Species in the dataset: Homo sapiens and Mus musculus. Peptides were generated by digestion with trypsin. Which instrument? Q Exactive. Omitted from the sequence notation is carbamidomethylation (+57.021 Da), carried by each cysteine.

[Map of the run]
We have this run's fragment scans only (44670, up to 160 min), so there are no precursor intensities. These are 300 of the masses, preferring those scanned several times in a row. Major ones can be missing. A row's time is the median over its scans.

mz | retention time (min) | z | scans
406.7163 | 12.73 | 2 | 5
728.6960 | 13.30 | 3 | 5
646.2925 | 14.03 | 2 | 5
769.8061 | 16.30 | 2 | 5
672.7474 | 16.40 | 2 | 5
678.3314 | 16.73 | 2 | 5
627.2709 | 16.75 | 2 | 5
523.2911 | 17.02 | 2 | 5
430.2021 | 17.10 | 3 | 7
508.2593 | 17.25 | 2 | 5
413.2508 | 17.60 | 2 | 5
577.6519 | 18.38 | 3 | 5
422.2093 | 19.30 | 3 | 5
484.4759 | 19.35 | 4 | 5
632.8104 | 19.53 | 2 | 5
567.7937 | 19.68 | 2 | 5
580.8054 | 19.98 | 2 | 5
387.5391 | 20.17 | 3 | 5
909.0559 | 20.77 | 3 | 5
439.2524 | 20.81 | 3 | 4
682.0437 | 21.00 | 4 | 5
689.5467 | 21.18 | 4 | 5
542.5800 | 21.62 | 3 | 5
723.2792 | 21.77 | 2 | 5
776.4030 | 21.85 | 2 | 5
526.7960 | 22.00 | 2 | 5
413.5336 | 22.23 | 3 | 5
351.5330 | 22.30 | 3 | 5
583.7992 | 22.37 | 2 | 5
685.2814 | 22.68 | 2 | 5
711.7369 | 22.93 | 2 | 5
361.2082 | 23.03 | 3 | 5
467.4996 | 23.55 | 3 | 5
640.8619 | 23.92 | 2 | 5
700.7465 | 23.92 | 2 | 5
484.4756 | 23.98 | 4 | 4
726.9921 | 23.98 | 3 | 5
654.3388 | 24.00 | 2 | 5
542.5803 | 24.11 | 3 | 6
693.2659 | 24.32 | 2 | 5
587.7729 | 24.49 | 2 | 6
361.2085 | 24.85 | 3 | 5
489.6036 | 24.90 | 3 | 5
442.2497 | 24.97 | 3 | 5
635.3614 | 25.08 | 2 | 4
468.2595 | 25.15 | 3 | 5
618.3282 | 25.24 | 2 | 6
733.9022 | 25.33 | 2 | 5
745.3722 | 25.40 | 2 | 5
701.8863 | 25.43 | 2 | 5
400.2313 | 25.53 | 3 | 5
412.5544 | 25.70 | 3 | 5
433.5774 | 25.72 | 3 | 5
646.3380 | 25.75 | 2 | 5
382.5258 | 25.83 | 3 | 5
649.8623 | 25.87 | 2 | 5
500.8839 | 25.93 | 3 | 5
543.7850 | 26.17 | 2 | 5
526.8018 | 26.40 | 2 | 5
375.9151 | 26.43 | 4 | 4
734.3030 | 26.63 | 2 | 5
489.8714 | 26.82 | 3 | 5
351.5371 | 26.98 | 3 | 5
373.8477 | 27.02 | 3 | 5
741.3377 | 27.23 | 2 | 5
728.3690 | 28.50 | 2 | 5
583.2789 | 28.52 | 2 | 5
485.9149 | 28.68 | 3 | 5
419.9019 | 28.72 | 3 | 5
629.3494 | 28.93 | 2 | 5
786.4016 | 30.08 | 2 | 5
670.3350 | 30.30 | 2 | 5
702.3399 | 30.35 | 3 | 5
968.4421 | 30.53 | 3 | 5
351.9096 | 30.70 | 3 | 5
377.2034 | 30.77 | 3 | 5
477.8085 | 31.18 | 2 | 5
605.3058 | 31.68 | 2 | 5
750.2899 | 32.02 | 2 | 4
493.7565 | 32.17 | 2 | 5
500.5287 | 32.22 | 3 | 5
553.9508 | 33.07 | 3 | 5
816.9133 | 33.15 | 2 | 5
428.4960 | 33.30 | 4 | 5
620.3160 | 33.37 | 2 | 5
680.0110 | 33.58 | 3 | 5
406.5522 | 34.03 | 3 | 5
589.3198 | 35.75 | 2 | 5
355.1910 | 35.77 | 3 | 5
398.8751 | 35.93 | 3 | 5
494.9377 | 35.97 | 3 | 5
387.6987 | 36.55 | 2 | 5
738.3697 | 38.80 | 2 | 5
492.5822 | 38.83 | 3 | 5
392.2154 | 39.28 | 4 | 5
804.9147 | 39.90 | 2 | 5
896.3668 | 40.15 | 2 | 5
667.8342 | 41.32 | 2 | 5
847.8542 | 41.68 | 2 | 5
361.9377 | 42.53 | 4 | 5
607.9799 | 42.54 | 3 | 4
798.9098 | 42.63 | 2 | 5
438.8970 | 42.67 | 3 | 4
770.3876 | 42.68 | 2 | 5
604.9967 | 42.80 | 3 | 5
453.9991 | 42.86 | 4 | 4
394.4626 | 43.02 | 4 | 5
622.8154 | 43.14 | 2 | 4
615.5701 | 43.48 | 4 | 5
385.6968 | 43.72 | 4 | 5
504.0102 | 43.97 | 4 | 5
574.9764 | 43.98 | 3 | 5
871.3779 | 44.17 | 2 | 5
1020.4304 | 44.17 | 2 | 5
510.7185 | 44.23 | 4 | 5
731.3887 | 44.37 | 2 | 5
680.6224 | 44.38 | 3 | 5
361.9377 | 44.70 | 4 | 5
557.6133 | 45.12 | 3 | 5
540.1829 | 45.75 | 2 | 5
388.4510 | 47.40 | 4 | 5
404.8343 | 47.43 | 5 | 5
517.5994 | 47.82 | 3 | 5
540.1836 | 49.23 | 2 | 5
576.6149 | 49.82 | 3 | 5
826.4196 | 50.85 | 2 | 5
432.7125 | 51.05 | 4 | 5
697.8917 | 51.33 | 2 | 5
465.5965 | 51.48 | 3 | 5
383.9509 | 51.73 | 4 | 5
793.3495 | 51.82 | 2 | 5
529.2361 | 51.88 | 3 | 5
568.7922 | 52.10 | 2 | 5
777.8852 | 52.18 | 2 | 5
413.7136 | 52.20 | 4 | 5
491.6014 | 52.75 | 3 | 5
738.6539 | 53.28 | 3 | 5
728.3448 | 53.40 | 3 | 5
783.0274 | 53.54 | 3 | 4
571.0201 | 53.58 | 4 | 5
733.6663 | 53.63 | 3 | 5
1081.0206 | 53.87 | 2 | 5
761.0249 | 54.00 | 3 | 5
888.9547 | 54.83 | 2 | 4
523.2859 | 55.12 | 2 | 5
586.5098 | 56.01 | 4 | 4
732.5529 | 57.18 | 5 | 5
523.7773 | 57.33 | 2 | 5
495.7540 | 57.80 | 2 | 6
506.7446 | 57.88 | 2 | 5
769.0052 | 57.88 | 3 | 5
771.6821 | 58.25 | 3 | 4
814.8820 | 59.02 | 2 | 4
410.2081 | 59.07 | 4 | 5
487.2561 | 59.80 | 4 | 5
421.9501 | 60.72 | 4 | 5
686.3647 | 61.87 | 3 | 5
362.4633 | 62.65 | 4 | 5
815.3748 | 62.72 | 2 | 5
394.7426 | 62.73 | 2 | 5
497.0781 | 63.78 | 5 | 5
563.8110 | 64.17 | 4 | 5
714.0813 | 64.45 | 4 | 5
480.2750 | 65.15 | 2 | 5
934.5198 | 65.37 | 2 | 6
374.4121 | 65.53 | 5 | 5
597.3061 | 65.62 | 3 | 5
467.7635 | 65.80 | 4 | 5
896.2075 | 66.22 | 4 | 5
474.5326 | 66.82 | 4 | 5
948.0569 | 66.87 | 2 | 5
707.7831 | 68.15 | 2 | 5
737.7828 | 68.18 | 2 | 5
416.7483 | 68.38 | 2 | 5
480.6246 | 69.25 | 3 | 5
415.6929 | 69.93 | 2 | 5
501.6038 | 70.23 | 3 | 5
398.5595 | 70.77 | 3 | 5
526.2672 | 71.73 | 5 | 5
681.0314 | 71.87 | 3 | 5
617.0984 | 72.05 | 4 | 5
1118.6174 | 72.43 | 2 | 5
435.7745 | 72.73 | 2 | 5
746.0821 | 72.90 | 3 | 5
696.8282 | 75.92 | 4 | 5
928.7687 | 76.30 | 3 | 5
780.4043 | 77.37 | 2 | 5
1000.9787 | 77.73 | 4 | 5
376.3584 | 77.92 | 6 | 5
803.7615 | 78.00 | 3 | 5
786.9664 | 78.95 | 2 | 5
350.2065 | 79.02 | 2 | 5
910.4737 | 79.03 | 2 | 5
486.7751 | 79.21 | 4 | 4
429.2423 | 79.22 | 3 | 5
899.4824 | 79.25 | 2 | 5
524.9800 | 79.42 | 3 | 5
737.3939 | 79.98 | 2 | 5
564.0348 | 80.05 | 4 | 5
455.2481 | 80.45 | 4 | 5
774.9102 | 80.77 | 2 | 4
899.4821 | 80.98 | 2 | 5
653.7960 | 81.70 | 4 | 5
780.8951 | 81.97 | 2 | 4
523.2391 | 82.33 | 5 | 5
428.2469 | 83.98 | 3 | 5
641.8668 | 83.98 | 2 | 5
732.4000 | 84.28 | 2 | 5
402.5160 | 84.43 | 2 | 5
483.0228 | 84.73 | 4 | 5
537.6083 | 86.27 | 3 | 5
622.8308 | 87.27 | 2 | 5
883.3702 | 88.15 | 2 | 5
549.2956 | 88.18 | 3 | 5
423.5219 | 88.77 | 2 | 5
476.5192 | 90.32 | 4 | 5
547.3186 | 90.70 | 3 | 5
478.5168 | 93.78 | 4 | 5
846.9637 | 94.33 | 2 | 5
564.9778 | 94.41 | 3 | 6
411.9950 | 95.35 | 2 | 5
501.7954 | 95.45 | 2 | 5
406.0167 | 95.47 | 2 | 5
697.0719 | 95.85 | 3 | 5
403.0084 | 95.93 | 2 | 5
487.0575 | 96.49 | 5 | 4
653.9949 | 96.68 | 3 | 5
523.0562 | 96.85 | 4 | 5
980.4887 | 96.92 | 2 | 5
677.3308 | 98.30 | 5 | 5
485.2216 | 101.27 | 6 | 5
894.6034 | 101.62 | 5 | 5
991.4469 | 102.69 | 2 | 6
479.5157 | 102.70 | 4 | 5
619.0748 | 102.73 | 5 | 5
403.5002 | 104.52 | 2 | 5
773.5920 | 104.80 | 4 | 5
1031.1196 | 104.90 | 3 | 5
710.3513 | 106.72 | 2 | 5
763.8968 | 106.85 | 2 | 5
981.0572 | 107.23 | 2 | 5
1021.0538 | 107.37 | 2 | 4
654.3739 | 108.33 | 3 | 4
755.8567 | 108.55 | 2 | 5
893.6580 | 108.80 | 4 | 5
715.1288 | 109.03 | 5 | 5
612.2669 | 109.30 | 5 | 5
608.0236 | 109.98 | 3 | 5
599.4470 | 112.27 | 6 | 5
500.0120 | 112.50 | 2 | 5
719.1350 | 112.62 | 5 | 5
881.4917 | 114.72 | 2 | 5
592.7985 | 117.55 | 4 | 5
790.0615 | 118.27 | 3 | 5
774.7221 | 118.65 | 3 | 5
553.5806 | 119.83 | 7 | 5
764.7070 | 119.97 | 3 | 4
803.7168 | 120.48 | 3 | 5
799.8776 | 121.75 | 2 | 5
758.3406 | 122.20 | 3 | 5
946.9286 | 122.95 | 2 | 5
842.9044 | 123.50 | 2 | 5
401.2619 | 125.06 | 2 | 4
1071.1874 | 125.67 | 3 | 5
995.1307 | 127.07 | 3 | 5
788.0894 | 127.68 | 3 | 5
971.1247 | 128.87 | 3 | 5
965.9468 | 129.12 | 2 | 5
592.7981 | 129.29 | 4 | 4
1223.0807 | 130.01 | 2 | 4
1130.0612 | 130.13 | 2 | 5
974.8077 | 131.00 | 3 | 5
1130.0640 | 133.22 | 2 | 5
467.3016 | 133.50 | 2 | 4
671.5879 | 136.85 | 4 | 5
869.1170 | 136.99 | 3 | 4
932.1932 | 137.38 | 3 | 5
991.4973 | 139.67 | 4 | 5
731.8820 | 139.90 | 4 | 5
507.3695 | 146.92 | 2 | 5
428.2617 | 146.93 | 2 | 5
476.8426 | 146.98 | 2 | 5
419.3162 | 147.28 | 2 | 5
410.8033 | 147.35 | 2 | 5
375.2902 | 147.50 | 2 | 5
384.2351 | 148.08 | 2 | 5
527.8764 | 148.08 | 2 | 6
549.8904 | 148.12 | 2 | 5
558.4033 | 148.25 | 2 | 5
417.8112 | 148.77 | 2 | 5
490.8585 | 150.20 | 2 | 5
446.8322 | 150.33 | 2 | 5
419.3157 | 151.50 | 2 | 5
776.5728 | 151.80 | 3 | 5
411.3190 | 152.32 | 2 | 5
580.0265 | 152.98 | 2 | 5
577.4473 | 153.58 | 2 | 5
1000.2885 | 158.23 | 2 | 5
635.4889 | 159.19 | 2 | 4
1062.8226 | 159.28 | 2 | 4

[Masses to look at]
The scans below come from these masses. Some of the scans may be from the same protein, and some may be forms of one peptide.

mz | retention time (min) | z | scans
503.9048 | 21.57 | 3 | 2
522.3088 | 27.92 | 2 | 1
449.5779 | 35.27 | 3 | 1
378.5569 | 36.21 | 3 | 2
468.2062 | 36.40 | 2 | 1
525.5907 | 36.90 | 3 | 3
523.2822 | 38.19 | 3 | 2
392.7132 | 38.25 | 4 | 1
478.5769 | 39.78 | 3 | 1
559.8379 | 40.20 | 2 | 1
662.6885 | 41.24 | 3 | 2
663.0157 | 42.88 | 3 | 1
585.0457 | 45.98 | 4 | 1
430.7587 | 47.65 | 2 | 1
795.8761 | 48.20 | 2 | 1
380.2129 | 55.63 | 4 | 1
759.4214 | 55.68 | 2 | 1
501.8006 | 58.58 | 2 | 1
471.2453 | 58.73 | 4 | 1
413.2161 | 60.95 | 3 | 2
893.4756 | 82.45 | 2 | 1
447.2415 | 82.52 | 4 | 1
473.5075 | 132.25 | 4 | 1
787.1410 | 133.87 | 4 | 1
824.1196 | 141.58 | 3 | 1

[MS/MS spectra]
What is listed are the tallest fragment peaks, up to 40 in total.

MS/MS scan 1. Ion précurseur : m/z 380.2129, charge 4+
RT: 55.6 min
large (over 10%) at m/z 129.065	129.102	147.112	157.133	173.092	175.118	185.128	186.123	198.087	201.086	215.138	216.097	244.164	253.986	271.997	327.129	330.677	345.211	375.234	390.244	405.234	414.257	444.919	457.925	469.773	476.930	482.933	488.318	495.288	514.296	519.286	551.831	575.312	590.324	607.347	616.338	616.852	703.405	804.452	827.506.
Peak identities: 175.12 is y_1 +R; 390.24 is y_3 +KS; 519.29 is y_4 +E; 590.32 is y_5 +A; 703.41 is y_6 +L; 804.45 is y_7 +T; 495.29 is y_9++ +GK; 551.83 is y_10++ +I; 444.92 is y_12+++ +TE; 482.93 is y_14+++ +GG; 129.07 is b_2 +AG; 607.35 is y_11-H2O++; 198.09 is internal-GGT-H2O; 216.10 is internal-GGT
Peptide call: AGGTEIGKTLAEKSR
P(correct): 99%
From: Zinc finger Ran-binding domain-containing protein 2 (ZRANB2, O95218)

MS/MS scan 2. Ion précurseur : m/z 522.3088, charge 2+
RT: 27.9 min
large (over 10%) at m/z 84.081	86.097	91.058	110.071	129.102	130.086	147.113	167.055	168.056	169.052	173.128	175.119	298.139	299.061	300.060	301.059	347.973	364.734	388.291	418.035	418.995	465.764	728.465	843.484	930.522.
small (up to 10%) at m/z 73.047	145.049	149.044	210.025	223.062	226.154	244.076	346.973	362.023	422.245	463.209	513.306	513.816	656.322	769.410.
Peak identities: 147.11 is y_1 +K; 388.29 is y_3 +LK; 728.47 is y_6 +PKD; 364.73 is y_6++; 843.48 is y_7 +D; 422.25 is y_7++; 930.52 is y_8 +S; 465.76 is y_8++; 656.32 is b_6; 769.41 is b_7 +L; 129.10 is y_1-H2O; 130.09 is y_1-NH3; 298.14 is b_3-H2O; 173.13 is a_2; 513.31 is precursor-H2O++; 84.08 is K-NH3 immonium; 86.10 is L/I immonium
Peptide call: ISDPKDLKK
P(correct): 99%
From: Protein disulfide-isomerase A5 (PDIA5, Q14554)

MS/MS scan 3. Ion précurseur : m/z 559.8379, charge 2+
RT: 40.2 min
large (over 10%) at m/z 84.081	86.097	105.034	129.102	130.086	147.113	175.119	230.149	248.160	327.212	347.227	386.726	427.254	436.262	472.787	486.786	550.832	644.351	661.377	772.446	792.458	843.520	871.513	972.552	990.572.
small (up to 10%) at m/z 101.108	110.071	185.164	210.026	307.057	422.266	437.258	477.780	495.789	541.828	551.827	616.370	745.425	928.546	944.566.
Peak identities: 147.11 is y_1 +K; 248.16 is y_2 +T; 347.23 is y_3 +V; 792.46 is y_7; 327.21 is b_3 +IGR; 644.35 is b_6 +PGY; 772.45 is b_7 +K; 386.73 is b_7++; 871.51 is b_8 +V; 436.26 is b_8++; 972.55 is b_9 +T; 486.79 is b_9++; 129.10 is y_1-H2O; 130.09 is y_1-NH3; 230.15 is y_2-H2O; 427.25 is b_8-H2O++; 477.78 is b_9-H2O++; 843.52 is a_8; 944.57 is a_9; 550.83 is precursor-H2O++; 84.08 is K-NH3 immonium; 86.10 is L/I immonium; 101.11 is K immonium
Peptide call: IGRPGYKVTK
P(correct): 99%
From: Splicing factor 3A subunit 2 (SF3A2, Q15428)

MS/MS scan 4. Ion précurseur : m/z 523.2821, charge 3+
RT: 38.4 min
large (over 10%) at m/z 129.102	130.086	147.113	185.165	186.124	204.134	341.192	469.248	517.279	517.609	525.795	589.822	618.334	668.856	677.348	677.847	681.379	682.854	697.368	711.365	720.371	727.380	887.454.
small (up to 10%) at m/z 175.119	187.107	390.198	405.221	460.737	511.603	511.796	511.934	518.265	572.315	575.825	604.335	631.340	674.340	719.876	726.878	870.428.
Peak identities: 147.11 is y_1 +K; 204.13 is y_2 +G; 390.20 is y_4 +GE; 631.34 is y_6 +LQ; 887.45 is y_8 +QQ; 681.38 is b_6; 341.19 is b_6++; 405.22 is b_7++ +Q; 469.25 is b_8++ +Q; 525.80 is b_9++ +L; 589.82 is b_10++ +Q; 618.33 is b_11++ +G; 682.85 is b_12++ +E; 711.37 is b_13++ +G; 130.09 is y_1-NH3; 186.12 is y_2-H2O; 187.11 is y_2-NH3; 870.43 is y_8-NH3; 697.37 is y_12-H2O++; 460.74 is b_8-NH3++; 674.34 is b_12-NH3++; 129.10 is a_2; 517.28 is precursor-H2O+++; 517.61 is precursor-NH3+++
Peptide call: VGRRPDQQLQGEGK
P(correct): 99%
From: SERPINE1 mRNA-binding protein 1 (SERBP1, Q8NC51)

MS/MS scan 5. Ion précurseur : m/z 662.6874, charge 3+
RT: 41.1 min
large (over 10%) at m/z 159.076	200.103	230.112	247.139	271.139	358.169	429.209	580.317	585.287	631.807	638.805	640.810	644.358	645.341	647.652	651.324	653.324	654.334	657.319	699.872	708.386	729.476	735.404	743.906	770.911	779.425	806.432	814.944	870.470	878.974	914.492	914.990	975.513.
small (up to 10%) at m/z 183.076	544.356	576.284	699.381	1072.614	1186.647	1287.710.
Peak identities: 544.36 is y_4; 729.48 is y_6 +GK; 1072.61 is y_10; 1287.71 is y_12 +TN; 644.36 is y_12++; 708.39 is y_13++ +Q; 743.91 is y_14++ +A; 779.43 is y_15++ +A; 814.94 is y_16++ +A; 878.97 is y_17++ +Q; 914.49 is y_18++ +A; 159.08 is b_2 +SA; 230.11 is b_3 +A; 358.17 is b_4 +Q; 429.21 is b_5 +A; 699.38 is y_13-H2O++; 699.87 is y_13-NH3++; 770.91 is y_15-NH3++; 806.43 is y_16-NH3++; 200.10 is internal-AQ; 271.14 is internal-AAQ; 914.99 is y_18++ iso1
Peptide call: SAAQAAAQTNSNAAGKQLRK
P(correct): 99%
From: SERPINE1 mRNA-binding protein 1 (SERBP1, Q8NC51)

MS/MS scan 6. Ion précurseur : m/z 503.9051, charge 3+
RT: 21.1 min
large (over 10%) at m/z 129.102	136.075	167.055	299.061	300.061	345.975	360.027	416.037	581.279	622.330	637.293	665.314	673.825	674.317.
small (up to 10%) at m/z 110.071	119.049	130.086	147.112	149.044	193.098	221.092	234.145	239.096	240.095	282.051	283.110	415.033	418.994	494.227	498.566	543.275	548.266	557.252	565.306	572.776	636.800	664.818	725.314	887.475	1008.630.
Peak identities: 147.11 is y_1 +K; 234.15 is y_2 +S; 565.31 is y_5 +PPH; 622.33 is y_6 +G; 887.48 is y_8 +HK; 581.28 is y_10++ +NC; 673.83 is y_12++ +GQ; 221.09 is b_2 +YG; 129.10 is y_1-H2O; 130.09 is y_1-NH3; 572.78 is y_10-NH3++; 636.80 is y_11-NH3++; 664.82 is y_12-H2O++; 665.31 is y_12-NH3++; 193.10 is a_2; 110.07 is H immonium; 136.08 is Y immonium
Peptide call: YGQNCHKGPPHSK
P(correct): 99%
From: Protein phosphatase 1G (PPM1G, O15355)

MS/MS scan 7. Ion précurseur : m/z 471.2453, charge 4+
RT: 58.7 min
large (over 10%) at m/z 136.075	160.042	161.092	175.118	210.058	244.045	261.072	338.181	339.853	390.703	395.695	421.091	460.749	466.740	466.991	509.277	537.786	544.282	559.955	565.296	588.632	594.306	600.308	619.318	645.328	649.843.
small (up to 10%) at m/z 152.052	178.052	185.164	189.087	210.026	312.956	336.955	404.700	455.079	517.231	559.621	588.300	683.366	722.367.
Peak identities: 175.12 is y_1 +R; 338.18 is y_2 +Y; 460.75 is y_7++; 509.28 is y_8++ +P; 339.85 is y_8+++; 537.79 is y_9++ +G; 619.32 is y_10++ +Y; 683.37 is y_11++ +K; 565.30 is y_14+++ +GRD; 594.31 is y_15+++ +S; 189.09 is b_2 +TS; 517.23 is b_5 +GRD; 645.33 is b_6 +K; 404.70 is b_7++ +Y; 395.70 is b_7-H2O++; 161.09 is a_2; 466.74 is precursor-H2O++++; 466.99 is precursor-NH3++++; 136.08 is Y immonium
Peptide call: TSGRDKYGPPVRTEYR
P(correct): 99%
From: Serine/arginine-rich splicing factor 6 (SRSF6, Q13247)

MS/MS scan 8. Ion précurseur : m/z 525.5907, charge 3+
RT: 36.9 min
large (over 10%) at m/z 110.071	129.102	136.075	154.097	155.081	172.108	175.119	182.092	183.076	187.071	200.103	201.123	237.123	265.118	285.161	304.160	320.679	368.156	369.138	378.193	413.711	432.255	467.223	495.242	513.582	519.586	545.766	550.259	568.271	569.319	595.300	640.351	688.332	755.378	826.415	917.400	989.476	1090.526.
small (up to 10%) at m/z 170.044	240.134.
Peak identities: 175.12 is y_1 +R; 304.16 is y_2 +E; 432.26 is y_3 +K; 569.32 is y_4 +H; 285.16 is y_4++; 640.35 is y_5 +A; 320.68 is y_5++; 755.38 is y_6 +D; 378.19 is y_6++; 826.42 is y_7 +A; 413.71 is y_7++; 989.48 is y_8 +Y; 495.24 is y_8++; 1090.53 is y_9 +T; 545.77 is y_9++; 595.30 is y_10++ +V; 688.33 is y_12++ +GE; 200.10 is b_2 +QA; 182.09 is b_2-H2O; 183.08 is b_2-NH3; 368.16 is b_4-H2O; 369.14 is b_4-NH3; 467.22 is b_5-H2O; 568.27 is b_6-H2O; 917.40 is b_9-H2O; 172.11 is a_2; 519.59 is precursor-H2O+++; 187.07 is internal-GE; 201.12 is internal-VT; 237.12 is internal-TY-CO; 265.12 is internal-TY; 110.07 is H immonium; 136.08 is Y immonium
Peptide call: QAGEVTYADAHKER
P(correct): 99%
From: Serine/arginine-rich splicing factor 6 (SRSF6, Q13247)

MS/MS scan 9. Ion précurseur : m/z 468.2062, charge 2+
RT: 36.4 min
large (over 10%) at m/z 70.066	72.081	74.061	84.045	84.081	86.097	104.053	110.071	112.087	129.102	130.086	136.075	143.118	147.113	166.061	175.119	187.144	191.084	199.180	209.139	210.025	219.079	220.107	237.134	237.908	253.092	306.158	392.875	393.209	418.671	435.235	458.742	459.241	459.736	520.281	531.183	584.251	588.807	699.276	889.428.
Peak identities: 175.12 is y_1 +R; 306.16 is y_2 +M; 584.25 is y_4 +YD; 699.28 is y_5 +D; 418.67 is y_6++ +H; 237.13 is b_2 +VH; 209.14 is a_2; 253.09 is internal-HD; 531.18 is internal-HDYD; 72.08 is V immonium; 104.05 is M immonium; 110.07 is H immonium; 112.09 is R-NH3 immonium; 136.08 is Y immonium
Peptide call: VHDYDMR
P(correct): 99%
From: YTH domain-containing protein 1 (YTHDC1, Q96MU7)

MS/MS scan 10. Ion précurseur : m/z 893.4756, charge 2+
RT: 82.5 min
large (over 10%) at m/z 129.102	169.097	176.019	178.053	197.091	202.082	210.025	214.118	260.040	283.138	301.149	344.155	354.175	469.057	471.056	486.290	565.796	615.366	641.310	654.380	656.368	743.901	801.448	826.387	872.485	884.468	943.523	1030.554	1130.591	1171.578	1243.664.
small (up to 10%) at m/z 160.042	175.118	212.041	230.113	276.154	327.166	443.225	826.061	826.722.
Peak identities: 175.12 is y_1 +R; 615.37 is y_5; 1130.59 is y_10; 565.80 is y_10++; 743.90 is y_13++ +KLD; 1171.58 is b_11; 884.47 is precursor-H2O++
Peptide call: ALDKLDGTEIN[Deamidated]GRNIR
P(correct): 75%
Other candidates: none of these, probability 25%
From: Serine/arginine-rich splicing factor 6 (SRSF6, Q13247), if the peptide is right

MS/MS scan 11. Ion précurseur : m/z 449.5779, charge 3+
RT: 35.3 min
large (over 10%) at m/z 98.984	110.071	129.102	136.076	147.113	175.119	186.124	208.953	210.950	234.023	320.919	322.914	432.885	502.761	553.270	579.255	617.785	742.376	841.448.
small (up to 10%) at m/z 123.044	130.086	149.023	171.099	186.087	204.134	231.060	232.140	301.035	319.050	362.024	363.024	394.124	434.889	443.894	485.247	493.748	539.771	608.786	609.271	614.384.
Peak identities: 175.12 is y_1 +R; 232.14 is y_2 +G; 579.26 is y_5 +TMD; 553.27 is y_11++
Peptide call: IKNAGGKVTMDGR
P(correct): 90%
From: Protein phosphatase 1G (PPM1G, O15355)

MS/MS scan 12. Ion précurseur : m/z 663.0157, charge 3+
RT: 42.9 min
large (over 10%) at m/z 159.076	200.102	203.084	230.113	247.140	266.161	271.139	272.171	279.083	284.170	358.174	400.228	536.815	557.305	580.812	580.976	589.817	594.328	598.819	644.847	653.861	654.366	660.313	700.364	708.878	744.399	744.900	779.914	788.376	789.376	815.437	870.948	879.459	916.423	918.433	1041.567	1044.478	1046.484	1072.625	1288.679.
Relative to scan 5, this peptide measures about 0.98 Da heavier. Shared peaks include that scan's b_2, b_3, b_4 and y_10. Moved by the same mass, divided by the ion's charge: scan 5's y_12 to 1288.68, y_12++ to 644.85, y_13++ to 708.88, y_14++ to 744.40, y_15++ to 779.91.
Peak identities: 1072.63 is y_10; 536.82 is y_10++; 594.33 is y_11++ +N[Deamidated]; 1288.68 is y_12 +T; 644.85 is y_12++; 708.88 is y_13++ +Q; 744.40 is y_14++ +A; 779.91 is y_15++ +A; 815.44 is y_16++ +A; 879.46 is y_17++ +Q; 159.08 is b_2 +SA; 230.11 is b_3 +A; 358.17 is b_4 +Q; 700.36 is y_13-NH3++; 870.95 is y_17-NH3++; 200.10 is internal-AQ; 271.14 is internal-AAQ; 744.90 is y_14++ iso1
Peptide call: SAAQAAAQTN[Deamidated]SNAAGKQLRK
P(correct): 90%
From: SERPINE1 mRNA-binding protein 1 (SERBP1, Q8NC51)

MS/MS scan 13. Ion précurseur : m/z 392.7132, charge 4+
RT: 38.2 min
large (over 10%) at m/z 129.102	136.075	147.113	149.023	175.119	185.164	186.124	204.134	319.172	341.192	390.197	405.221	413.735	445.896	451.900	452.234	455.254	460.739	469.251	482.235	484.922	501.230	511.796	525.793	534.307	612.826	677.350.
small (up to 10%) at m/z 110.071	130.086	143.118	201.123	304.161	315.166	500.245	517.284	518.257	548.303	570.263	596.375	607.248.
The same neutral mass as scan 4, in a different charge state and at about the same time. Shared peaks include scan 4's b_6++, b_7++, b_8++, b_9++, y_1, y_2 and y_4.
Peak identities: 147.11 is y_1 +K; 204.13 is y_2 +G; 390.20 is y_4 +GE; 518.26 is y_5 +Q; 341.19 is b_6++; 405.22 is b_7++ +Q; 469.25 is b_8++ +Q; 525.79 is b_9++ +L; 130.09 is y_1-NH3; 186.12 is y_2-H2O; 315.17 is y_3-H2O; 500.25 is y_5-H2O; 501.23 is y_5-NH3; 460.74 is b_8-NH3++; 517.28 is b_9-NH3++; 129.10 is a_2
Peptide call: VGRRPDQQLQGEGK
P(correct): 99%
From: SERPINE1 mRNA-binding protein 1 (SERBP1, Q8NC51)

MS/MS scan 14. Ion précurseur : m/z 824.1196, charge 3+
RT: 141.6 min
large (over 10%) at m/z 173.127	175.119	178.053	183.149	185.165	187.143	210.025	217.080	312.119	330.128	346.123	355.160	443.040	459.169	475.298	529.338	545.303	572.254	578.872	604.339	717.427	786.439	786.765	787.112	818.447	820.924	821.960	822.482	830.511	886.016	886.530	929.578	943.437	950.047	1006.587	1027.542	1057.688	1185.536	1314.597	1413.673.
Peak identities: 175.12 is y_1 +R; 475.30 is y_4 +KAT; 604.34 is y_5 +E; 717.43 is y_6 +L; 830.51 is y_7 +L; 929.58 is y_8 +V; 529.34 is y_9++ +K; 578.87 is y_10++ +V; 821.96 is y_14++; 886.02 is y_15++ +K; 950.05 is y_16++ +Q; 1006.59 is y_17++ +L; 786.44 is y_20+++ +SEE; 330.13 is b_3 +[Acetyl]-ASE; 459.17 is b_4 +E; 572.25 is b_5 +L; 943.44 is b_8 +QKD; 1314.60 is b_11 +LEE; 1413.67 is b_12 +V; 820.92 is b_14++ +KV; 312.12 is b_3-H2O; 818.45 is precursor-NH3+++; 217.08 is internal-SE; 346.12 is internal-SEE
Peptide call: [Acetyl]-ASEELQKDLEEVKVLLEKATR
P(correct): 99%
From: Calcyclin-binding protein (CACYBP, Q9HB71)

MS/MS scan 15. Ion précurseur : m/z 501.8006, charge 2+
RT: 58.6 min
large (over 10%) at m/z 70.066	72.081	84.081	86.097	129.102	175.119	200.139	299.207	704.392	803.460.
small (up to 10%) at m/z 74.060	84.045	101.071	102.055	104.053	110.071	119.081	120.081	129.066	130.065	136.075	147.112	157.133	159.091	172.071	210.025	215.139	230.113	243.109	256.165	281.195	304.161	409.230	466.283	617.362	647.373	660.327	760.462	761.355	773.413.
Peak identities: 175.12 is y_1 +R; 304.16 is y_2 +E; 617.36 is y_5 +SLI; 704.39 is y_6 +S; 803.46 is y_7 +V; 466.28 is y_8++ +K; 200.14 is b_2 +AK; 299.21 is b_3 +V; 281.20 is b_3-H2O; 72.08 is V immonium; 84.05 is E-H2O immonium; 84.08 is K-NH3 immonium; 86.10 is L/I immonium; 102.06 is E immonium
Peptide call: AKVSSLIER
P(correct): 99%
From: Protein disulfide-isomerase A5 (PDIA5, Q14554)

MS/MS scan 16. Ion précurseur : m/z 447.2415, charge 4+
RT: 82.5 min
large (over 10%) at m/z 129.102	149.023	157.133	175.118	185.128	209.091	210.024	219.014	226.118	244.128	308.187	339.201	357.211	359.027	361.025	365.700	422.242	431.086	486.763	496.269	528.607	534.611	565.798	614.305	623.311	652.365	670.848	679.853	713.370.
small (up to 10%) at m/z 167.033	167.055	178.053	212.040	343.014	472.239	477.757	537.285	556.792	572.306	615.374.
Peak identities: 175.12 is y_1 +R; 308.19 is y_5++; 365.70 is y_6++ +N[Deamidated]; 422.24 is y_7++ +I; 486.76 is y_8++ +E; 537.29 is y_9++ +T; 565.80 is y_10++ +G; 623.31 is y_11++ +D; 679.85 is y_12++ +L; 496.27 is y_13+++ +K; 534.61 is y_14+++ +D; 572.31 is y_15+++ +L; 185.13 is b_2 +AL; 472.24 is b_9++; 477.76 is y_8-H2O++; 556.79 is y_10-H2O++; 614.31 is y_11-H2O++; 670.85 is y_12-H2O++; 157.13 is a_2; 244.13 is internal-DK; 357.21 is internal-LDK
Peptide call: ALDKLDGTEIN[Deamidated]GRNIR
P(correct): 98%
From: Serine/arginine-rich splicing factor 6 (SRSF6, Q13247)

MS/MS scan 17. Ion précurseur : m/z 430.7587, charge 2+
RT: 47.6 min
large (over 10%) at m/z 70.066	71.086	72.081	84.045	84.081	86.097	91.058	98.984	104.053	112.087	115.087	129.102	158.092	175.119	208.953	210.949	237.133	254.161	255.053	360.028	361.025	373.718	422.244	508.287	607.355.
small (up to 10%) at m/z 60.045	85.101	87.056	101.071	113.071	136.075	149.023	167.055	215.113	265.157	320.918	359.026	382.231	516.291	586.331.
Peak identities: 175.12 is y_1 +R; 508.29 is y_4 +YIG; 607.36 is y_5 +V; 382.23 is y_6++ +R; 254.16 is b_2 +PR; 516.29 is b_4 +VY; 158.09 is y_1-NH3; 215.11 is y_2-NH3; 373.72 is y_6-NH3++; 237.13 is b_2-NH3; 422.24 is precursor-NH3++; 70.07 is P immonium; 72.08 is V immonium; 86.10 is L/I immonium; 112.09 is R-NH3 immonium; 136.08 is Y immonium
Peptide call: PRVYIGR
P(correct): 99%
From: Serine/arginine-rich splicing factor 6 (SRSF6, Q13247) (or a close relative)

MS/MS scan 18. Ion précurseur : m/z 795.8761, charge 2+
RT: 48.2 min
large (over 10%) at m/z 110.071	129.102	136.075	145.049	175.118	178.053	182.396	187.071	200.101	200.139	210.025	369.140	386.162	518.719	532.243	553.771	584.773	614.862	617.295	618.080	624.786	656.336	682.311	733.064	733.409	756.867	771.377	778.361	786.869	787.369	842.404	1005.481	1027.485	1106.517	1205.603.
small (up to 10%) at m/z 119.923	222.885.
Against scan 8, this peptide measures about 15.99 Da heavier. Shared peaks include that scan's b_2 and y_1. Shifted by that mass: scan 8's y_5 to 656.34, y_6 to 771.38, y_7 to 842.40, y_8 to 1005.48, y_9 to 1106.52.
Peak identities: 175.12 is y_1 +R; 656.34 is y_5; 771.38 is y_6 +D; 842.40 is y_7 +A; 1005.48 is y_8 +Y; 1106.52 is y_9 +T; 553.77 is y_9++; 1205.60 is y_10 +V; 200.10 is b_2 +QA; 386.16 is b_4 +GE; 369.14 is b_4-NH3; 786.87 is precursor-H2O++; 787.37 is precursor-NH3++; 187.07 is internal-GE; 110.07 is H immonium; 136.08 is Y immonium
Peptide call: QAGEVTYADAH[Oxidation]KER
P(correct): 70%
Other candidates: none of these, probability 30%
From: Serine/arginine-rich splicing factor 6 (SRSF6, Q13247), if the peptide is right

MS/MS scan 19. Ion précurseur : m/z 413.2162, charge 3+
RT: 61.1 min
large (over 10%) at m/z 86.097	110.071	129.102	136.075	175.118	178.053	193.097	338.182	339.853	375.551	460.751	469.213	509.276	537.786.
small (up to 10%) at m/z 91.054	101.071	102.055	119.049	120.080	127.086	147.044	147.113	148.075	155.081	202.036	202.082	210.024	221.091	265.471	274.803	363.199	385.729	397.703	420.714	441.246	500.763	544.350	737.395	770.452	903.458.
Compared with scan 7, this peptide measures about 644.33 Da lighter. Recurring here: that scan's y_1, y_2, y_7++, y_8++, y_8+++ and y_9++.
Peak identities: 175.12 is y_1 +R; 338.18 is y_2 +Y; 460.75 is y_7++; 509.28 is y_8++ +P; 339.85 is y_8+++; 537.79 is y_9++ +G; 221.09 is b_2 +YG; 903.46 is y_7-NH3; 500.76 is y_8-NH3++; 193.10 is a_2; 127.09 is internal-GP-CO; 155.08 is internal-GP; 102.06 is E immonium; 136.08 is Y immonium
Peptide call: YGPPVRTEYR
P(correct): 99%
From: Serine/arginine-rich splicing factor 6 (SRSF6, Q13247)

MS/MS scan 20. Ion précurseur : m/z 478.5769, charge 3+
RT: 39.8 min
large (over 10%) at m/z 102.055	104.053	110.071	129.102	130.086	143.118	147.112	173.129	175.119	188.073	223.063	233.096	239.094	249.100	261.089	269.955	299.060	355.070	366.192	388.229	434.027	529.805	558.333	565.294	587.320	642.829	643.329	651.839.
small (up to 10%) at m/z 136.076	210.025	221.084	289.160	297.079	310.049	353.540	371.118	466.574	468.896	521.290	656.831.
Peak identities: 175.12 is y_1 +R; 289.16 is y_2 +N; 388.23 is y_3 +V; 558.33 is y_5 +GL; 529.81 is y_9++; 353.54 is y_9+++; 587.32 is y_10++ +D; 651.84 is y_11++ +E; 261.09 is b_2 +ME; 521.29 is y_9-NH3++; 642.83 is y_11-H2O++; 643.33 is y_11-NH3++; 233.10 is a_2; 102.06 is E immonium; 104.05 is M immonium
Peptide call: MEDTRDKGLVNR
P(correct): 99%
From: YLP motif-containing protein 1 (YLPM1, P49750)

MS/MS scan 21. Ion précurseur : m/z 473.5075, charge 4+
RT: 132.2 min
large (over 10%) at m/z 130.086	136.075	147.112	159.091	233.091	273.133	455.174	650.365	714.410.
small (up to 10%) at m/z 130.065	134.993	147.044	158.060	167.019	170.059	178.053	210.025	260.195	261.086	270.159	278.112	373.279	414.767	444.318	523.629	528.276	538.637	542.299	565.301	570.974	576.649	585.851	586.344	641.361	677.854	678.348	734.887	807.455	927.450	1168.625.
Peak identities: 147.11 is y_1 +K; 260.20 is y_2 +L; 373.28 is y_3 +L; 444.32 is y_4 +A; 414.77 is y_7++ +RDI; 585.85 is y_10++ +NLD; 650.37 is y_11++ +E; 714.41 is y_12++ +K; 807.46 is y_13++ +W; 538.64 is y_13+++; 576.65 is y_14+++ +N; 278.11 is b_2 +YN; 130.09 is y_1-NH3; 641.36 is y_11-H2O++; 261.09 is b_2-NH3; 136.08 is Y immonium; 159.09 is W immonium
Peptide call: YNWKENLDRDIALLK
P(correct): 99%
From: Prothrombin (F2, P00735, Bos taurus), a common contaminant

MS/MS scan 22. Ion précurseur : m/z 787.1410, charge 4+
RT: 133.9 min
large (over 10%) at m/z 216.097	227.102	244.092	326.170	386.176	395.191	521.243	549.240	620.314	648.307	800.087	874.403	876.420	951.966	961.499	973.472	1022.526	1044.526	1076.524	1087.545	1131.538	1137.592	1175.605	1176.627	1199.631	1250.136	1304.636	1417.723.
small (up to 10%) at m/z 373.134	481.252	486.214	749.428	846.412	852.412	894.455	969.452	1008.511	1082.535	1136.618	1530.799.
Peak identities: -
Peptide call: no confident match

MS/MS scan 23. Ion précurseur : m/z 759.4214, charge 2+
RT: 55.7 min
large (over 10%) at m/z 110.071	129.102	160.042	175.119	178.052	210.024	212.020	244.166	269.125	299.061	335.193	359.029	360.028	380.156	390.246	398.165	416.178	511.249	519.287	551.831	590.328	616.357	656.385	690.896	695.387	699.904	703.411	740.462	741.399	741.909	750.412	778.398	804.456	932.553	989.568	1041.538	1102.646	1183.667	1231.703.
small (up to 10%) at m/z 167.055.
Same neutral mass as scan 1, in a different charge state and at about the same time. Shared peaks include scan 1's y_1, y_3, y_4, y_5, y_6, y_7 and y_10++.
Peak identities: 175.12 is y_1 +R; 390.25 is y_3 +KS; 519.29 is y_4 +E; 590.33 is y_5 +A; 703.41 is y_6 +L; 804.46 is y_7 +T; 932.55 is y_8 +K; 989.57 is y_9 +G; 1102.65 is y_10 +I; 551.83 is y_10++; 1231.70 is y_11 +E; 616.36 is y_11++; 695.39 is y_13++ +GT; 416.18 is b_5; 269.13 is b_4-H2O; 398.17 is b_5-H2O; 511.25 is b_6-H2O; 750.41 is precursor-H2O++
Peptide call: AGGTEIGKTLAEKSR
P(correct): 99%
From: Zinc finger Ran-binding domain-containing protein 2 (ZRANB2, O95218)

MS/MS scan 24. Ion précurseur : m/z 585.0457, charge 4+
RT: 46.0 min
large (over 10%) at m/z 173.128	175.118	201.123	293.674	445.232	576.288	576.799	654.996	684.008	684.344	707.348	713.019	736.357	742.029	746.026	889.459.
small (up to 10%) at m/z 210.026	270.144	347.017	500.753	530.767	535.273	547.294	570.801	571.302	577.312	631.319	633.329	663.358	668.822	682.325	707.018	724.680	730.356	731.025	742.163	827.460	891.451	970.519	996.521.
Peak identities: 175.12 is y_1 +R; 663.36 is y_5; 889.46 is y_7 +PE; 445.23 is y_7++; 631.32 is y_15+++; 655.00 is y_16+++ +A; 684.01 is y_17+++ +S; 713.02 is y_18+++ +S; 742.03 is y_19+++ +S; 201.12 is b_2 +LS; 270.14 is b_3-H2O; 173.13 is a_2; 684.34 is y_17+++ iso1
Peptide call: LSSSASREPYKNQPEKTCVR
P(correct): 90%
From: YTH domain-containing protein 1 (YTHDC1, Q96MU7)

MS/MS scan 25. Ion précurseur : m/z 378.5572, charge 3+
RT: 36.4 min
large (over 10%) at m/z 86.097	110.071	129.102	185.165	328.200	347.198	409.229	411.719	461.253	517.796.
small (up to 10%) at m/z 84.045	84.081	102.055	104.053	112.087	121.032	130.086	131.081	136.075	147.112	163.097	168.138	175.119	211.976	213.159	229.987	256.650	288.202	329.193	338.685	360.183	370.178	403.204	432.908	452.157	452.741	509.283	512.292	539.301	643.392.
Peak identities: 175.12 is y_1 +R; 329.19 is y_3 +GP; 347.20 is y_6++ +HAR; 411.72 is y_7++ +E; 461.25 is y_8++ +V; 517.80 is y_9++ +I; 213.16 is b_2 +VI; 539.30 is y_5-NH3; 338.69 is y_6-NH3++; 403.20 is y_7-NH3++; 452.74 is y_8-NH3++; 509.28 is y_9-NH3++; 185.17 is a_2; 84.05 is E-H2O immonium; 86.10 is L/I immonium; 102.06 is E immonium; 110.07 is H immonium; 112.09 is R-NH3 immonium
Peptide call: VIVEHARGPR
P(correct): 99%
From: Serine/arginine-rich splicing factor 6 (SRSF6, Q13247) (or a close relative)

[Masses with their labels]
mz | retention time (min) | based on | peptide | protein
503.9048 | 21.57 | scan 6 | YGQNCHKGPPHSK | PPM1G
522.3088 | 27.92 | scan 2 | ISDPKDLKK | PDIA5
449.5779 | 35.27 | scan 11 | IKNAGGKVTMDGR | PPM1G
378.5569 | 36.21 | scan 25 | VIVEHARGPR | SRSF6 (or a close relative)
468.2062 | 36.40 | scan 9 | VHDYDMR | YTHDC1
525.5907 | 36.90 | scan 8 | QAGEVTYADAHKER | SRSF6
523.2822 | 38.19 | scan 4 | VGRRPDQQLQGEGK | SERBP1
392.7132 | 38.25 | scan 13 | VGRRPDQQLQGEGK | SERBP1
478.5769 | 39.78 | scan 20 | MEDTRDKGLVNR | YLPM1
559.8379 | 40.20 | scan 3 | IGRPGYKVTK | SF3A2
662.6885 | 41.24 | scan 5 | SAAQAAAQTNSNAAGKQLRK | SERBP1
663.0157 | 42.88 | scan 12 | SAAQAAAQTN[Deamidated]SNAAGKQLRK | SERBP1
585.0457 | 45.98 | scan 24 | LSSSASREPYKNQPEKTCVR | YTHDC1
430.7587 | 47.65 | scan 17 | PRVYIGR | SRSF6 (or a close relative)
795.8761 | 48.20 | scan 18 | QAGEVTYADAH[Oxidation]KER (uncertain) | SRSF6, if the peptide is right
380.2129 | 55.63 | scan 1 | AGGTEIGKTLAEKSR | ZRANB2
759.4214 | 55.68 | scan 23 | AGGTEIGKTLAEKSR | ZRANB2
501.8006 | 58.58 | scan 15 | AKVSSLIER | PDIA5
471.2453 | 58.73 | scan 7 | TSGRDKYGPPVRTEYR | SRSF6
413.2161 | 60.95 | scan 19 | YGPPVRTEYR | SRSF6
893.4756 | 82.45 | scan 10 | ALDKLDGTEIN[Deamidated]GRNIR (uncertain) | SRSF6, if the peptide is right
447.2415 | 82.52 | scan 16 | ALDKLDGTEIN[Deamidated]GRNIR | SRSF6
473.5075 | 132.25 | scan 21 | YNWKENLDRDIALLK | F2 of Bos taurus, a contaminant
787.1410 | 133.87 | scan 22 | no label | -
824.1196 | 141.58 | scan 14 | [Acetyl]-ASEELQKDLEEVKVLLEKATR | CACYBP

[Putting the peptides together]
- Scans 2 and 15: 2 peptides of Protein disulfide-isomerase A5 (PDIA5, Q14554). These scans cover residues 24-41 of its 519 residues.
- Scans 4, 5, 12 and 13: 2 peptides of SERPINE1 mRNA-binding protein 1 (SERBP1, Q8NC51). These scans cover residues 53-72 and 109-122 of its 408 residues.
- Scans 6 and 11: 2 peptides of Protein phosphatase 1G (PPM1G, O15355). These scans cover residues 160-172 and 377-389 of its 546 residues.
- Scans 7, 8, 16, 17, 19 and 25: 6 peptides of Serine/arginine-rich splicing factor 6 (SRSF6, Q13247). These scans cover residues 2-8, 65-74, 96-111, 132-145 and 162-177 of its 344 residues. 2 of the peptides could also come from a close relative. Scans 10 and 18 may belong here too.
- Scans 9 and 24: 2 peptides of YTH domain-containing protein 1 (YTHDC1, Q96MU7). These scans cover residues 117-136 and 653-659 of its 727 residues.